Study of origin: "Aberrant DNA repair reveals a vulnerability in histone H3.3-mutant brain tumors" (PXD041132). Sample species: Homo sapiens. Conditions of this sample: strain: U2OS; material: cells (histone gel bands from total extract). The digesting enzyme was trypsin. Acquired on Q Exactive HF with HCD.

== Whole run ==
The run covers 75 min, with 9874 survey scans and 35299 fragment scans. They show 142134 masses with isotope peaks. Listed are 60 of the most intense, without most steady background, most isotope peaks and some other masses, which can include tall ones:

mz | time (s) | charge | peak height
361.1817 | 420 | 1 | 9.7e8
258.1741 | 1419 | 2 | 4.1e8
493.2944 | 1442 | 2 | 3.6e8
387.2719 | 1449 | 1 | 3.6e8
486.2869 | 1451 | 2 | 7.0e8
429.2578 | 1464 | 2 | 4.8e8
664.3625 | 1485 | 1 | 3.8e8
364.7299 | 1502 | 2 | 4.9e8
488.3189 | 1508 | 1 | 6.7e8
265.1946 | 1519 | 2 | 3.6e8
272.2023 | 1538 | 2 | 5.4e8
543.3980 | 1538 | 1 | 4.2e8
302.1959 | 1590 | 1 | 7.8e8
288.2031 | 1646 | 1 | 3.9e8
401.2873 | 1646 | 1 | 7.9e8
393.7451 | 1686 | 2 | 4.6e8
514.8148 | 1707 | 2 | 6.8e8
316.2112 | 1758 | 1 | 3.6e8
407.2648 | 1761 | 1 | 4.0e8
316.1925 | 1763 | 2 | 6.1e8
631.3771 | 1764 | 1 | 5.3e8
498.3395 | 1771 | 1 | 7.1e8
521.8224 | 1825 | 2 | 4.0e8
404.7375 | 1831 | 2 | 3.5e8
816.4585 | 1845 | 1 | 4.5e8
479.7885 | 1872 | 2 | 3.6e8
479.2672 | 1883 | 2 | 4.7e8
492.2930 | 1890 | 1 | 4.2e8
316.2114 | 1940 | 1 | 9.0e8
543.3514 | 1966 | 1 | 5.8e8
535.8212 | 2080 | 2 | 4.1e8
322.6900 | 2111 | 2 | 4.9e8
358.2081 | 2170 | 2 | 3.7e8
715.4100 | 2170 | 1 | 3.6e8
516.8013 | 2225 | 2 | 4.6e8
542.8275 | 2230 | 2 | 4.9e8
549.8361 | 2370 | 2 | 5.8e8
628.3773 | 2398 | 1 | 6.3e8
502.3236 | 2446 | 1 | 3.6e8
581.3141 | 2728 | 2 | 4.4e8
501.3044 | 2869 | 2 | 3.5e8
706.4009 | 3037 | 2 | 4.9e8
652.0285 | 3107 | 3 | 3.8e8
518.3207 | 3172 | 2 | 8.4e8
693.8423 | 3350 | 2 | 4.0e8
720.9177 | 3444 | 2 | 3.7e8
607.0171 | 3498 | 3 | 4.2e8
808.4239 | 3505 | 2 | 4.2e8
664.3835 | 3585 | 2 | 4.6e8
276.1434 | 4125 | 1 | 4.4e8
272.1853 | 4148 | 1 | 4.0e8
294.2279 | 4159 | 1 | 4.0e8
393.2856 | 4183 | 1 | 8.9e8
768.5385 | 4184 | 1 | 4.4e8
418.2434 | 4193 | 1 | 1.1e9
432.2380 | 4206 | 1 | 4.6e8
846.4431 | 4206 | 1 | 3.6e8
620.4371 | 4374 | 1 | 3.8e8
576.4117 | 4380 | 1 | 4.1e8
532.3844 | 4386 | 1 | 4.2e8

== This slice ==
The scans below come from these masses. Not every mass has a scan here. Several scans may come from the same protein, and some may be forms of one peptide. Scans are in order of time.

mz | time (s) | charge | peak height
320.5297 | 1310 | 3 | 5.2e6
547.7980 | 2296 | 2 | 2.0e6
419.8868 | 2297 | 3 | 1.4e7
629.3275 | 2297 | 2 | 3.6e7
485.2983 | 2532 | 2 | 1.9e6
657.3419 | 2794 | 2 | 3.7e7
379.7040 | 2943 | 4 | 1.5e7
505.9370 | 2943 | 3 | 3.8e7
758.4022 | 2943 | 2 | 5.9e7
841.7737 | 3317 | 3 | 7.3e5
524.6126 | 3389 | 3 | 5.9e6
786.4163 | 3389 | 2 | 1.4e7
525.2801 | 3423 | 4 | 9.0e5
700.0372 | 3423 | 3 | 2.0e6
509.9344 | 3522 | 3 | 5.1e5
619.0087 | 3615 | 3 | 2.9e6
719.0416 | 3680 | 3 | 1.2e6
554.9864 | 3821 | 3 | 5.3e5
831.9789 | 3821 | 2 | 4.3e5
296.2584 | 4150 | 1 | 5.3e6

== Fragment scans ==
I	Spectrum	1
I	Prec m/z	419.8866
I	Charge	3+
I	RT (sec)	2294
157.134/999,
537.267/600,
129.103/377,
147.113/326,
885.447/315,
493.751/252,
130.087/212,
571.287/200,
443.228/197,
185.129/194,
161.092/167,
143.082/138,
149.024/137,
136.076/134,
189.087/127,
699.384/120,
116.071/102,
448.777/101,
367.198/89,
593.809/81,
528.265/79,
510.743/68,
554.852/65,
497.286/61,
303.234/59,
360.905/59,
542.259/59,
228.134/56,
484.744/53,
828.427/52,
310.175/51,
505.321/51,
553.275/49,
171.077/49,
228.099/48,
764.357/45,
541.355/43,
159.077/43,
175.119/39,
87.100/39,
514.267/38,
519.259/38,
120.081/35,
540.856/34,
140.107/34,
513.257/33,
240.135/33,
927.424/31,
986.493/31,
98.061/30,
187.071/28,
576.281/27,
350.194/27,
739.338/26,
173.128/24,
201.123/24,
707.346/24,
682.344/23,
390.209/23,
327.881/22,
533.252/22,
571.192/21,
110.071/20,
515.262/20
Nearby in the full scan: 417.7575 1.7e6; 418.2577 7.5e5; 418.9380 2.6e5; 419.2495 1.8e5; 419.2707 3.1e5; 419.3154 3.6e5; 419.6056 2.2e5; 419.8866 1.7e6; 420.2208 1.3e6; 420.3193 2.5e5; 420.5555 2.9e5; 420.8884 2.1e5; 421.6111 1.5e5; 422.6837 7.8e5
Top hit: ALSTGEKGFGYK
Match probability: 99%
Protein: Peptidyl-prolyl cis-trans isomerase A (PPIA, P62937)
Fragment matches: 147.11 -> y1, 310.18 -> y2, 367.20 -> y3, 514.27 -> y4, 571.29 -> y5, 699.38 -> y6, 350.19 -> y6^2, 828.43 -> y7, 885.45 -> y8, 443.23 -> y8^2, 986.49 -> y9, 493.75 -> y9^2, 537.27 -> y10^2, 593.81 -> y11^2, 185.13 -> b2, 129.10 -> y1-H2O, 130.09 -> y1-NH3, 484.74 -> y9-H2O^2, 528.27 -> y10-H2O^2, 157.13 -> a2, 159.08 -> int(TG), 161.09 -> int(ST-CO), 171.08 -> int(ST-H2O), 173.13 -> int(LS-CO), 187.07 -> int(GE), 189.09 -> int(ST), 201.12 -> int(LS), 120.08 -> F immonium, 136.08 -> Y immonium

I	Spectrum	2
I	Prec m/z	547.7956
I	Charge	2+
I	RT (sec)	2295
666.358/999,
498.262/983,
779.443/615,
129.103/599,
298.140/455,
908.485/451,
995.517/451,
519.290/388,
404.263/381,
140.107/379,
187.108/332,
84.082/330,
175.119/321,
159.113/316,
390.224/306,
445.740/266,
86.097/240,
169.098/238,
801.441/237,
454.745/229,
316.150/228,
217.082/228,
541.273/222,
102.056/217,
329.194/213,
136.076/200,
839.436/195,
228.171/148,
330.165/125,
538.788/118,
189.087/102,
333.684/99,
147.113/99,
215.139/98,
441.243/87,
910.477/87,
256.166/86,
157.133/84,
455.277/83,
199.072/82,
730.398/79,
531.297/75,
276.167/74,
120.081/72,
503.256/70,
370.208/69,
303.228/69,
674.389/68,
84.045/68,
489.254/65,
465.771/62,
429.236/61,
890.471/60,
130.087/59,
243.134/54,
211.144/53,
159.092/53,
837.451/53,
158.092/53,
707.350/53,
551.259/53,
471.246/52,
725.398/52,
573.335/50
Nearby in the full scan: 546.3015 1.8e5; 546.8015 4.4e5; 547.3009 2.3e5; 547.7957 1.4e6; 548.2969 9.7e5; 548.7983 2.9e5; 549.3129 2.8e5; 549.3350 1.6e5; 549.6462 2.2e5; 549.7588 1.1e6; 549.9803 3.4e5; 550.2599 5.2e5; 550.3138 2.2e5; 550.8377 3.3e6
Top hit: VSELFDKTR
Match probability: 99%
Protein: Sorting nexin-6 (SNX6, Q9UNH7)
Fragment matches: 175.12 -> y1, 276.17 -> y2, 404.26 -> y3, 519.29 -> y4, 666.36 -> y5, 333.68 -> y5^2, 779.44 -> y6, 390.22 -> y6^2, 908.49 -> y7, 454.75 -> y7^2, 995.52 -> y8, 498.26 -> y8^2, 187.11 -> b2, 316.15 -> b3, 429.24 -> b4, 158.09 -> y1-NH3, 890.47 -> y7-H2O, 445.74 -> y7-H2O^2, 489.25 -> y8-H2O^2, 169.10 -> b2-H2O, 298.14 -> b3-H2O, 159.11 -> a2, 538.79 -> p-H2O^2, 189.09 -> int(SE-CO), 199.07 -> int(SE-H2O), 215.14 -> int(EL-CO), 217.08 -> int(SE), 243.13 -> int(EL), 330.17 -> int(SEL), 84.05 -> E-H2O immonium, 84.08 -> K-NH3 immonium, 86.10 -> L/I immonium, 102.06 -> E immonium, 120.08 -> F immonium

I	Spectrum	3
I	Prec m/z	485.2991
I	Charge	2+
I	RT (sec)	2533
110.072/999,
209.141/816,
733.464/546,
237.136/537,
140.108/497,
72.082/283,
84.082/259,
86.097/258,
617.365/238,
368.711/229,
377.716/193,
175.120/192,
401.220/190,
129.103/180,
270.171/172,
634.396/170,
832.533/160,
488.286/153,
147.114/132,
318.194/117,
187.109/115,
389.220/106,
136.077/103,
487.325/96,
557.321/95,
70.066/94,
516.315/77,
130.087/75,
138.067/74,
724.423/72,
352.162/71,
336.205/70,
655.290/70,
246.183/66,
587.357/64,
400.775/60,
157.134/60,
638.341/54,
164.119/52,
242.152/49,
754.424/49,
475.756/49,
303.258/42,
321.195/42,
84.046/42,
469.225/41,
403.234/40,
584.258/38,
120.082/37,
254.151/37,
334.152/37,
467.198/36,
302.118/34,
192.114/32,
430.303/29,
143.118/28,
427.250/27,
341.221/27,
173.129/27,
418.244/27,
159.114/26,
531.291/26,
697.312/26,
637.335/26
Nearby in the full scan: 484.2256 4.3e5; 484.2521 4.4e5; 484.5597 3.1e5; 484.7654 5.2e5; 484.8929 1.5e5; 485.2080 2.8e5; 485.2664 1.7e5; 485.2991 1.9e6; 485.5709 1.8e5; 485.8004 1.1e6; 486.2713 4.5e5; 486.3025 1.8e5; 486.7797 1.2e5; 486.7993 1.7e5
Top hit: HVVFGK(+56.03)VK
Match probability: 90%
Protein: Peptidyl-prolyl cis-trans isomerase A (PPIA, P62937)
Fragment matches: 147.11 -> y1, 246.18 -> y2, 430.30 -> y3, 487.33 -> y4, 634.40 -> y5, 733.46 -> y6, 832.53 -> y7, 237.14 -> b2, 336.21 -> b3, 724.42 -> b6, 129.10 -> y1-H2O, 130.09 -> y1-NH3, 617.37 -> y5-NH3, 318.19 -> b3-H2O, 209.14 -> a2, 242.15 -> int(GK(+56.03)), 341.22 -> int(GK(+56.03)V), 389.22 -> int(FGK(+56.03)), 403.23 -> int(VVFG), 488.29 -> int(VFGK(+56.03)), 72.08 -> V immonium, 84.08 -> K-NH3 immonium, 110.07 -> H immonium, 120.08 -> F immonium

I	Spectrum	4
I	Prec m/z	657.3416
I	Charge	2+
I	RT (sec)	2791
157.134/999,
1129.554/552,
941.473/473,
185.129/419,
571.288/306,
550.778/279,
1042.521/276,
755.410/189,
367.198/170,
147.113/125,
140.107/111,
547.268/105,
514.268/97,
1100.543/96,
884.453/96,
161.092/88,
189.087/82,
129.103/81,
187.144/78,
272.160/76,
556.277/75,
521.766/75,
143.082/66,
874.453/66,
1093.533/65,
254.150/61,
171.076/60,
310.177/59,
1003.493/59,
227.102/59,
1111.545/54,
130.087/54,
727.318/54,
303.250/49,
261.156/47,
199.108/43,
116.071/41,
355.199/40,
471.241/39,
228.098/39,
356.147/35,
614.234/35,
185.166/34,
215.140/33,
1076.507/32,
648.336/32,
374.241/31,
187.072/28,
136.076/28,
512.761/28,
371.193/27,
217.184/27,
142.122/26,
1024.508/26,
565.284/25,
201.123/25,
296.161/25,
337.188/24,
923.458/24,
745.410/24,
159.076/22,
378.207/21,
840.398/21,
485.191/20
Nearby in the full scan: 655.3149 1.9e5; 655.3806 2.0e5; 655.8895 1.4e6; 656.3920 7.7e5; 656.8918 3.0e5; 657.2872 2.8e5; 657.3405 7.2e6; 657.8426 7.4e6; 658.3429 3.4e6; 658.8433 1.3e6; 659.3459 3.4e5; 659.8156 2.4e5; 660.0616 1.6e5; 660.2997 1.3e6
Relative to scan 1, this peptide measures about 56.03 Da heavier. The peaks in common include scan 1's b2, y1, y2, y3, y4 and y5. Shifted by that mass, divided by the ion's charge: scan 1's y6 to 755.41, y6^2 to 378.21, y7 to 884.45, y8 to 941.47, y8^2 to 471.24.
Top hit: ALSTGEK(+56.03)GFGYK
Match probability: 90%
Protein: Peptidyl-prolyl cis-trans isomerase A (PPIA, P62937)
Fragment matches: 147.11 -> y1, 310.18 -> y2, 367.20 -> y3, 514.27 -> y4, 571.29 -> y5, 755.41 -> y6, 378.21 -> y6^2, 884.45 -> y7, 941.47 -> y8, 471.24 -> y8^2, 1042.52 -> y9, 521.77 -> y9^2, 1129.55 -> y10, 565.28 -> y10^2, 185.13 -> b2, 272.16 -> b3, 129.10 -> y1-H2O, 130.09 -> y1-NH3, 923.46 -> y8-H2O, 1024.51 -> y9-H2O, 512.76 -> y9-H2O^2, 1111.55 -> y10-H2O, 556.28 -> y10-H2O^2, 254.15 -> b3-H2O, 355.20 -> b4-H2O, 157.13 -> a2, 648.34 -> p-H2O^2, 159.08 -> int(TG), 161.09 -> int(ST-CO), 171.08 -> int(ST-H2O), 187.07 -> int(GE), 189.09 -> int(ST), 201.12 -> int(LS), 371.19 -> int(GEK(+56.03)), 136.08 -> Y immonium

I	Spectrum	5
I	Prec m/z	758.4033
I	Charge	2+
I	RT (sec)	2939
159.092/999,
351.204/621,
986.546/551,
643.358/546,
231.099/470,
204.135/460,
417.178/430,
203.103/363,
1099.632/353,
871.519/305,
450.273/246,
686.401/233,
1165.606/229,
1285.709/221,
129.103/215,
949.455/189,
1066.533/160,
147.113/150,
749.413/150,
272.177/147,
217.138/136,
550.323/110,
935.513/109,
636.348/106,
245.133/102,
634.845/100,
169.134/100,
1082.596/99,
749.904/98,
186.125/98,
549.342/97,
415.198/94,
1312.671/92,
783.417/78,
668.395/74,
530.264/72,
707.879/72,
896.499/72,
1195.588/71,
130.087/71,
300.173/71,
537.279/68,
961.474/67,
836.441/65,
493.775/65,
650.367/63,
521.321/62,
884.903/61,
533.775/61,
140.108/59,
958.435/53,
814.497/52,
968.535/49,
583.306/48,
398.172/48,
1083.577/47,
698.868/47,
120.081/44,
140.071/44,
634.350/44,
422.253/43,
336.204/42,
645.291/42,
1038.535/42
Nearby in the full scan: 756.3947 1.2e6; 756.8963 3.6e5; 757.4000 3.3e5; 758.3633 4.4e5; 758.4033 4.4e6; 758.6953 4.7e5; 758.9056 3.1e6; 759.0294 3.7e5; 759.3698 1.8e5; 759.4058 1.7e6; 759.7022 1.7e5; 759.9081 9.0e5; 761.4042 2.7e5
Top hit: TEWLDGKHVVFGK
Match probability: 99%
Protein: Peptidyl-prolyl cis-trans isomerase A (PPIA, P62937)
Fragment matches: 147.11 -> y1, 204.14 -> y2, 351.20 -> y3, 450.27 -> y4, 549.34 -> y5, 686.40 -> y6, 814.50 -> y7, 871.52 -> y8, 986.55 -> y9, 493.78 -> y9^2, 1099.63 -> y10, 550.32 -> y10^2, 1285.71 -> y11, 643.36 -> y11^2, 707.88 -> y12^2, 231.10 -> b2, 417.18 -> b3, 530.26 -> b4, 645.29 -> b5, 1066.53 -> b9, 533.78 -> b9^2, 1165.61 -> b10, 583.31 -> b10^2, 1312.67 -> b11, 129.10 -> y1-H2O, 130.09 -> y1-NH3, 186.13 -> y2-H2O, 968.54 -> y9-H2O, 1082.60 -> y10-NH3, 634.35 -> y11-H2O^2, 634.85 -> y11-NH3^2, 949.46 -> b8-H2O, 203.10 -> a2, 1038.54 -> a9, 272.18 -> int(WL-CO), 300.17 -> int(WL), 336.20 -> int(HVV), 415.20 -> int(WLD), 422.25 -> int(GKHV), 120.08 -> F immonium, 159.09 -> W immonium

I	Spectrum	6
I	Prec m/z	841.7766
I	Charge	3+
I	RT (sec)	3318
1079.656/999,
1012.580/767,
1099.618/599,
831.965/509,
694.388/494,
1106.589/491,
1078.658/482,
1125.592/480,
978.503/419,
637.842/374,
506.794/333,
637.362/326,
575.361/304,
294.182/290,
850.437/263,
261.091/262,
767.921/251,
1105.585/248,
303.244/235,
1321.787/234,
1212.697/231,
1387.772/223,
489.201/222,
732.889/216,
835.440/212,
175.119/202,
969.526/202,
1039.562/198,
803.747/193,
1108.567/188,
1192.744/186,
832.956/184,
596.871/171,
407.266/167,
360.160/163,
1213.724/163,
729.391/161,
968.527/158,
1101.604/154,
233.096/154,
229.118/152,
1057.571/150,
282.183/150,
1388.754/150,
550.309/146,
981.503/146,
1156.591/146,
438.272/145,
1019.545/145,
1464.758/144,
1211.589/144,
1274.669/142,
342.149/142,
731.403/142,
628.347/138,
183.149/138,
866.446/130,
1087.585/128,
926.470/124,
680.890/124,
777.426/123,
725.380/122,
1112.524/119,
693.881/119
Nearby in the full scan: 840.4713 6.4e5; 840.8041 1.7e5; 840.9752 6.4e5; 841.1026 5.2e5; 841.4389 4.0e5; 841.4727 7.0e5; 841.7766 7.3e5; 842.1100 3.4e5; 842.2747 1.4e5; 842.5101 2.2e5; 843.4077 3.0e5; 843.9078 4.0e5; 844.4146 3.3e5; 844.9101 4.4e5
Top hit: FTVHTK(+56.03)SSLPNFKQNEFSVVR picked at isotope +2
Match probability: 40%
Protein: Sorting nexin-6 (SNX6, Q9UNH7), if the peptide is right
Fragment matches: 175.12 -> y1, 850.44 -> y7, 978.50 -> y8, 1106.59 -> y9, 1464.76 -> y12, 732.89 -> y12^2, 832.96 -> y14^2, 968.53 -> y16^2, 1087.59 -> y18^2, 725.38 -> y18^3, 1057.57 -> b9, 926.47 -> b8-H2O, 1039.56 -> b9-H2O, 835.44 -> p-NH3^3

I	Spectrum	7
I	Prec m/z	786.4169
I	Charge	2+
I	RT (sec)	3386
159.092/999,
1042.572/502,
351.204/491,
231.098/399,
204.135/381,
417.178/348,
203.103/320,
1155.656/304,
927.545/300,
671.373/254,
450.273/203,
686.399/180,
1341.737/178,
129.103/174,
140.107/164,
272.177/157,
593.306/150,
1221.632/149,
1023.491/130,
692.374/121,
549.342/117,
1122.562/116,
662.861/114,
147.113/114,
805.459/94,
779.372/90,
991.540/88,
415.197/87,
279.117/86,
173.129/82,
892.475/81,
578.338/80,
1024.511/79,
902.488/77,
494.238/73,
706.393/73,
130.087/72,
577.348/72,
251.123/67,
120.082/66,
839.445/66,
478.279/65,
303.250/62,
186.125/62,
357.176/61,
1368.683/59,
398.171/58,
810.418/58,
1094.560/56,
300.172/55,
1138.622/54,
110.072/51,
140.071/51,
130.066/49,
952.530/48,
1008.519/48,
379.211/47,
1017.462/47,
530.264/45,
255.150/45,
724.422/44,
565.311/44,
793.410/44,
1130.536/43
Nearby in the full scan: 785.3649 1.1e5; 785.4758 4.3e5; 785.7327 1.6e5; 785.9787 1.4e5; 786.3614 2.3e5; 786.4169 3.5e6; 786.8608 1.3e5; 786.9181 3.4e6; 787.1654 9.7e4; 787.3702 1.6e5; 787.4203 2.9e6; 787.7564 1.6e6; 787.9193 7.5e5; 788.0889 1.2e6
Relative to scan 5, the neutral mass is about 56.03 Da heavier. The peaks in common include scan 5's b3, b4, y1, y2, y3, y4, y5 and y6. Shifted by that mass: scan 5's b9 to 1122.56, b10 to 1221.63, y8 to 927.55, y9 to 1042.57, y10 to 1155.66.
Top hit: TEWLDGK(+56.03)HVVFGK
Match probability: 90%
Protein: Peptidyl-prolyl cis-trans isomerase A (PPIA, P62937)
Fragment matches: 147.11 -> y1, 204.14 -> y2, 351.20 -> y3, 450.27 -> y4, 549.34 -> y5, 686.40 -> y6, 927.55 -> y8, 1042.57 -> y9, 1155.66 -> y10, 1341.74 -> y11, 671.37 -> y11^2, 231.10 -> b2, 417.18 -> b3, 530.26 -> b4, 1023.49 -> b8, 1122.56 -> b9, 1221.63 -> b10, 129.10 -> y1-H2O, 130.09 -> y1-NH3, 186.13 -> y2-H2O, 1138.62 -> y10-NH3, 662.86 -> y11-NH3^2, 203.10 -> a2, 1094.56 -> a9, 272.18 -> int(WL-CO), 300.17 -> int(WL), 357.18 -> int(DGK(+56.03)), 379.21 -> int(GK(+56.03)H), 415.20 -> int(WLD), 478.28 -> int(GK(+56.03)HV), 494.24 -> int(DGK(+56.03)H), 110.07 -> H immonium, 120.08 -> F immonium, 159.09 -> W immonium

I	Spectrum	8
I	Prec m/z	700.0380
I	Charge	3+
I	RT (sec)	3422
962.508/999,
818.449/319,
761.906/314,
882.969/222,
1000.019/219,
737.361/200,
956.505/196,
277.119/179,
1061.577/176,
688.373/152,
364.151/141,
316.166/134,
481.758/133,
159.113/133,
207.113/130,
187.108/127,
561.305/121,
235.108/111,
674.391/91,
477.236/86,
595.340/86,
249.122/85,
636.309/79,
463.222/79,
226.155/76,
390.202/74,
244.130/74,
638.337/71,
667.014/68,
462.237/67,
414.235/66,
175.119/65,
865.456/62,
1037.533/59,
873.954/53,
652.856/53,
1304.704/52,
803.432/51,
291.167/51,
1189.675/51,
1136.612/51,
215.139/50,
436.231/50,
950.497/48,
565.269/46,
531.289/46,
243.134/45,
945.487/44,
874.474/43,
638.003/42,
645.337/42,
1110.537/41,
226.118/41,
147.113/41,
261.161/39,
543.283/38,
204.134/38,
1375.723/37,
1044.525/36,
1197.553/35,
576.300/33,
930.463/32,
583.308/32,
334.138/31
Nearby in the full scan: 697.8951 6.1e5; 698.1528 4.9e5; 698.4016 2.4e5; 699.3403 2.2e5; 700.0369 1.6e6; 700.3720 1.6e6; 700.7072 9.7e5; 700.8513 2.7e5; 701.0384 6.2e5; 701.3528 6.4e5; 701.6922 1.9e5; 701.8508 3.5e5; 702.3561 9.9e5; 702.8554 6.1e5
Top hit: VSFELFADKVPKTAENFR
Match probability: 99%
Protein: Peptidyl-prolyl cis-trans isomerase A (PPIA, P62937)
Fragment matches: 175.12 -> y1, 436.23 -> y3, 565.27 -> y4, 636.31 -> y5, 737.36 -> y6, 865.46 -> y7, 962.51 -> y8, 481.76 -> y8^2, 1061.58 -> y9, 531.29 -> y9^2, 1189.68 -> y10, 595.34 -> y10^2, 1304.70 -> y11, 652.86 -> y11^2, 688.37 -> y12^2, 761.91 -> y13^2, 818.45 -> y14^2, 882.97 -> y15^2, 956.51 -> y16^2, 638.00 -> y16^3, 1000.02 -> y17^2, 667.01 -> y17^3, 187.11 -> b2, 463.22 -> b4, 576.30 -> b5, 1037.53 -> b9, 1136.61 -> b10, 945.49 -> y8-NH3, 316.17 -> b3-H2O, 159.11 -> a2, 207.11 -> int(SF-CO), 215.14 -> int(EL-CO), 226.16 -> int(PK), 235.11 -> int(SF), 243.13 -> int(EL), 244.13 -> int(DK), 249.12 -> int(FE-CO), 261.16 -> int(LF), 277.12 -> int(FE), 334.14 -> int(FAD), 364.15 -> int(SFE), 390.20 -> int(FEL), 414.24 -> int(ADKV), 462.24 -> int(FADK), 477.24 -> int(SFEL), 638.34 -> y16^3+i

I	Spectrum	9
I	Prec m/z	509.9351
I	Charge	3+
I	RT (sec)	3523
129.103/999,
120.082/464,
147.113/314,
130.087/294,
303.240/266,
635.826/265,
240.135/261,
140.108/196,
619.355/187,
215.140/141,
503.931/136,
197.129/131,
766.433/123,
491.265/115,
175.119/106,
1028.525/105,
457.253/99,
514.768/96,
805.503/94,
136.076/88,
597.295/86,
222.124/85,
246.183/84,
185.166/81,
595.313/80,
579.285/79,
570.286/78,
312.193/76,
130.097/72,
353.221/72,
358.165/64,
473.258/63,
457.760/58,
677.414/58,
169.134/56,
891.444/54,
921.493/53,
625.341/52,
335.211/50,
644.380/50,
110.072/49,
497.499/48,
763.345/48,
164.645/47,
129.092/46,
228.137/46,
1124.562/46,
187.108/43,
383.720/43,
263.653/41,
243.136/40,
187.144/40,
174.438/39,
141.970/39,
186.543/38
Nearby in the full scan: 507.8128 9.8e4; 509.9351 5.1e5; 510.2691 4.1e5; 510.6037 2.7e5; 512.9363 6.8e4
Top hit: EKLEDFFKNMVK
Match probability: 99%
Protein: Sorting nexin-6 (SNX6, Q9UNH7)
Fragment matches: 147.11 -> y1, 246.18 -> y2, 491.27 -> y4, 619.36 -> y5, 766.43 -> y6, 383.72 -> y6^2, 457.25 -> y7^2, 1028.53 -> y8, 514.77 -> y8^2, 579.29 -> y9^2, 635.83 -> y10^2, 129.10 -> y1-H2O, 130.09 -> y1-NH3, 473.26 -> y4-H2O, 570.29 -> y9-H2O^2, 240.14 -> b2-H2O, 353.22 -> b3-H2O, 597.30 -> b5-H2O, 503.93 -> p-H2O^3, 215.14 -> int(LE-CO), 243.14 -> int(LE), 120.08 -> F immonium

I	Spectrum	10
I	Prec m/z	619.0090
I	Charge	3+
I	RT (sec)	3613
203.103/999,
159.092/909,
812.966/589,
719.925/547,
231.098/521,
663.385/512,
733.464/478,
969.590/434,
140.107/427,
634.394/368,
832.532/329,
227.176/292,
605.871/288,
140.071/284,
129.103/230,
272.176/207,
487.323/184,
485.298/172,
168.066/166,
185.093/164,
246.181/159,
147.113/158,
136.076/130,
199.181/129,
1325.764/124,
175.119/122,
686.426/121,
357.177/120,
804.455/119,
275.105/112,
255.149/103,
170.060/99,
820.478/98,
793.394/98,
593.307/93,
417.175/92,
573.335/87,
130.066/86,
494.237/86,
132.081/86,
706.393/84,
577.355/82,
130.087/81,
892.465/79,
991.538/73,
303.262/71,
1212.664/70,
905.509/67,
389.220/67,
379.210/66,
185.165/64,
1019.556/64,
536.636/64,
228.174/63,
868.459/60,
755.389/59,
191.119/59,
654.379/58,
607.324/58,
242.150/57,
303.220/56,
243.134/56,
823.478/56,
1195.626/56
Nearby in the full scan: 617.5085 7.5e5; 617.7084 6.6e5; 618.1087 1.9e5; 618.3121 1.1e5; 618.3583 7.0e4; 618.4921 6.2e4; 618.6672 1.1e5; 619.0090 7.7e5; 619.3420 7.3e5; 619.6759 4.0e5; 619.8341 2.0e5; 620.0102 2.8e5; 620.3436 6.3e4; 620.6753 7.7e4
Against scan 7, this peptide measures about 283.19 Da heavier. Recurring here: that scan's b2, b3 and y1. Shifted by that mass: that scan's y2 to 487.32 (y4 here), y3 to 634.39 (y5 here), y4 to 733.46 (y6 here), y5 to 832.53 (y7 here), y6 to 969.59 (y8 here).
Top hit: TEWLDGK(+56.03)HVVFGK(+56.03)VK
Match probability: 90%
Protein: Peptidyl-prolyl cis-trans isomerase A (PPIA, P62937)
Fragment matches: 147.11 -> y1, 246.18 -> y2, 487.32 -> y4, 634.39 -> y5, 733.46 -> y6, 832.53 -> y7, 969.59 -> y8, 485.30 -> y8^2, 577.36 -> y9^2, 605.87 -> y10^2, 1325.76 -> y11, 663.39 -> y11^2, 719.93 -> y12^2, 812.97 -> y13^2, 231.10 -> b2, 417.18 -> b3, 129.10 -> y1-H2O, 130.09 -> y1-NH3, 654.38 -> y11-H2O^2, 804.46 -> y13-NH3^2, 203.10 -> a2, 242.15 -> int(GK(+56.03)), 357.18 -> int(DGK(+56.03)), 379.21 -> int(GK(+56.03)H), 389.22 -> int(FGK(+56.03)), 494.24 -> int(DGK(+56.03)H), 159.09 -> W immonium

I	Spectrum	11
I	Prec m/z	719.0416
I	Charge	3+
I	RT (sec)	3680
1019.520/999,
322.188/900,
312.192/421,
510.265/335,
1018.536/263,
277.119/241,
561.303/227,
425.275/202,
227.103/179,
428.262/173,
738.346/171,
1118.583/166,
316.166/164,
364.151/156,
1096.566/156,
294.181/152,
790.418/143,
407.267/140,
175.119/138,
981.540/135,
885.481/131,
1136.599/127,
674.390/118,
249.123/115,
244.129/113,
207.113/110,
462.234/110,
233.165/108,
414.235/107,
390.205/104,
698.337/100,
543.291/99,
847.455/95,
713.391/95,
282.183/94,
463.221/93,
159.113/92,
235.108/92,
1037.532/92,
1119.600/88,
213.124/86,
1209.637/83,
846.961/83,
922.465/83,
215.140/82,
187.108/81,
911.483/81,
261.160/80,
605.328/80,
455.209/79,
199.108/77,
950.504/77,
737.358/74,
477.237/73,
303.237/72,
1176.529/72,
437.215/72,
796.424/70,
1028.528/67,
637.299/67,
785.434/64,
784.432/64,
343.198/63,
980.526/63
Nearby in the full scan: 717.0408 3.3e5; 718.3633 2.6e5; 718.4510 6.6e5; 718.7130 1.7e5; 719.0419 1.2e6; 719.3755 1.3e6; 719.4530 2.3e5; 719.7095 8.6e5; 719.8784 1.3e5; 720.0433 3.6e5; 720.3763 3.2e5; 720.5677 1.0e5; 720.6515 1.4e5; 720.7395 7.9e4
Against scan 8, the neutral mass is about 57.01 Da heavier. Recurring here: that scan's b2, b4, b9, b10, y1 and y6. Moved by the same mass, divided by the ion's charge: that scan's y7 to 922.47, y8 to 1019.52, y8^2 to 510.27, y9 to 1118.58, y13^2 to 790.42.
Top hit: VSFELFADKVPK(+57.02)TAENFR
Match probability: 90%
Protein: Peptidyl-prolyl cis-trans isomerase A (PPIA, P62937)
Fragment matches: 175.12 -> y1, 322.19 -> y2, 737.36 -> y6, 922.47 -> y7, 1019.52 -> y8, 510.27 -> y8^2, 1118.58 -> y9, 790.42 -> y13^2, 846.96 -> y14^2, 911.48 -> y15^2, 1028.53 -> y17^2, 187.11 -> b2, 463.22 -> b4, 1037.53 -> b9, 1136.60 -> b10, 316.17 -> b3-H2O, 159.11 -> a2, 343.20 -> int(DKV), 364.15 -> int(SFE), 390.21 -> int(FEL), 414.24 -> int(ADKV), 462.23 -> int(FADK), 477.24 -> int(SFEL)

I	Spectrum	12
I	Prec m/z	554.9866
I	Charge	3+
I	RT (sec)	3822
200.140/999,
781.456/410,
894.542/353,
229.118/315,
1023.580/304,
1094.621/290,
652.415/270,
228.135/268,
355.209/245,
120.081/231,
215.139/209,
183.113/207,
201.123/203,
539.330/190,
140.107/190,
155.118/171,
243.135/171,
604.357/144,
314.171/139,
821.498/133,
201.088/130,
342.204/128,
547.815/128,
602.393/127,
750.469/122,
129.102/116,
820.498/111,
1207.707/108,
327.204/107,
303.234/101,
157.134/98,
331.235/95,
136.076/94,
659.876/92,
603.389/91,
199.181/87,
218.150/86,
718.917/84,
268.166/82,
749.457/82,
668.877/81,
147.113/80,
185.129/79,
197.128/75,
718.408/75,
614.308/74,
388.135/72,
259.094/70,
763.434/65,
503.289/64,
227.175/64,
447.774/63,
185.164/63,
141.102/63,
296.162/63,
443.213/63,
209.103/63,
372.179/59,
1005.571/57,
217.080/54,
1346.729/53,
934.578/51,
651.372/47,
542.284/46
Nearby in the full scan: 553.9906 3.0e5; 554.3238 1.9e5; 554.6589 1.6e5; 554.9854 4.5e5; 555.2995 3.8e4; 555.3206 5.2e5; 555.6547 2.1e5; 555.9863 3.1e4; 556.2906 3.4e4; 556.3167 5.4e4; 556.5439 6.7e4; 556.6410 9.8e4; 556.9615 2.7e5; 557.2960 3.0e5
Top hit: NLVELAELELK(+56.03)HAK
Match probability: 90%
Protein: Sorting nexin-6 (SNX6, Q9UNH7)
Fragment matches: 147.11 -> y1, 218.15 -> y2, 355.21 -> y3, 539.33 -> y4, 652.42 -> y5, 781.46 -> y6, 894.54 -> y7, 447.77 -> y7^2, 1023.58 -> y8, 1094.62 -> y9, 547.82 -> y9^2, 1207.71 -> y10, 604.36 -> y10^2, 668.88 -> y11^2, 718.41 -> y12^2, 228.14 -> b2, 327.20 -> b3, 129.10 -> y1-H2O, 201.12 -> y2-NH3, 1005.57 -> y8-H2O, 503.29 -> y8-H2O^2, 659.88 -> y11-H2O^2, 200.14 -> a2, 157.13 -> int(LA-CO), 185.13 -> int(LA), 201.09 -> int(AE), 209.10 -> int(HA), 215.14 -> int(EL-CO), 229.12 -> int(VE), 243.14 -> int(EL), 296.16 -> int(ELA-H2O), 314.17 -> int(ELA), 342.20 -> int(LVE), 372.18 -> int(ELE), 443.21 -> int(ELAE)

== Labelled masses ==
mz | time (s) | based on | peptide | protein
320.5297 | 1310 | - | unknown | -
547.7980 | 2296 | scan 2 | VSELFDKTR | SNX6
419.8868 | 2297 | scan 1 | ALSTGEKGFGYK | PPIA
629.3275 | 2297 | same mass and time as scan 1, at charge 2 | ALSTGEKGFGYK | PPIA
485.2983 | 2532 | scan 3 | HVVFGK(+56.03)VK | PPIA
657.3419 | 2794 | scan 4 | ALSTGEK(+56.03)GFGYK | PPIA
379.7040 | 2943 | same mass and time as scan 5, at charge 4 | TEWLDGKHVVFGK | PPIA
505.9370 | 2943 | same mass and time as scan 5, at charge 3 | TEWLDGKHVVFGK | PPIA
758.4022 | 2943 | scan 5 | TEWLDGKHVVFGK | PPIA
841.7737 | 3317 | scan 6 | FTVHTK(+56.03)SSLPNFKQNEFSVVR picked at isotope +2 (only a guess) | SNX6, if the peptide is right
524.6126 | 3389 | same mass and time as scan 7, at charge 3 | TEWLDGK(+56.03)HVVFGK | PPIA
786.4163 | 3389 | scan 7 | TEWLDGK(+56.03)HVVFGK | PPIA
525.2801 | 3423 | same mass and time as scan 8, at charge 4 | VSFELFADKVPKTAENFR | PPIA
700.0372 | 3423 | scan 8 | VSFELFADKVPKTAENFR | PPIA
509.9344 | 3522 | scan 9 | EKLEDFFKNMVK | SNX6
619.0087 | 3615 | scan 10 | TEWLDGK(+56.03)HVVFGK(+56.03)VK | PPIA
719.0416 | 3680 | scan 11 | VSFELFADKVPK(+57.02)TAENFR | PPIA
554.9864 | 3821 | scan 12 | NLVELAELELK(+56.03)HAK | SNX6
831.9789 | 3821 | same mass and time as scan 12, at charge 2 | NLVELAELELK(+56.03)HAK | SNX6
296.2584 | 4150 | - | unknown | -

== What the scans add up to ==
- Scans 1, 3, 4, 5, 7, 8, 10 and 11: 5 peptides of Peptidyl-prolyl cis-trans isomerase A (PPIA, P62937). These scans cover residues 20-49 and 119-133 of its 165 residues.
- Scans 2, 9 and 12: 3 peptides of Sorting nexin-6 (SNX6, Q9UNH7). These scans cover residues 182-193, 270-278 and 376-389 of its 406 residues. Scan 6 may belong here too.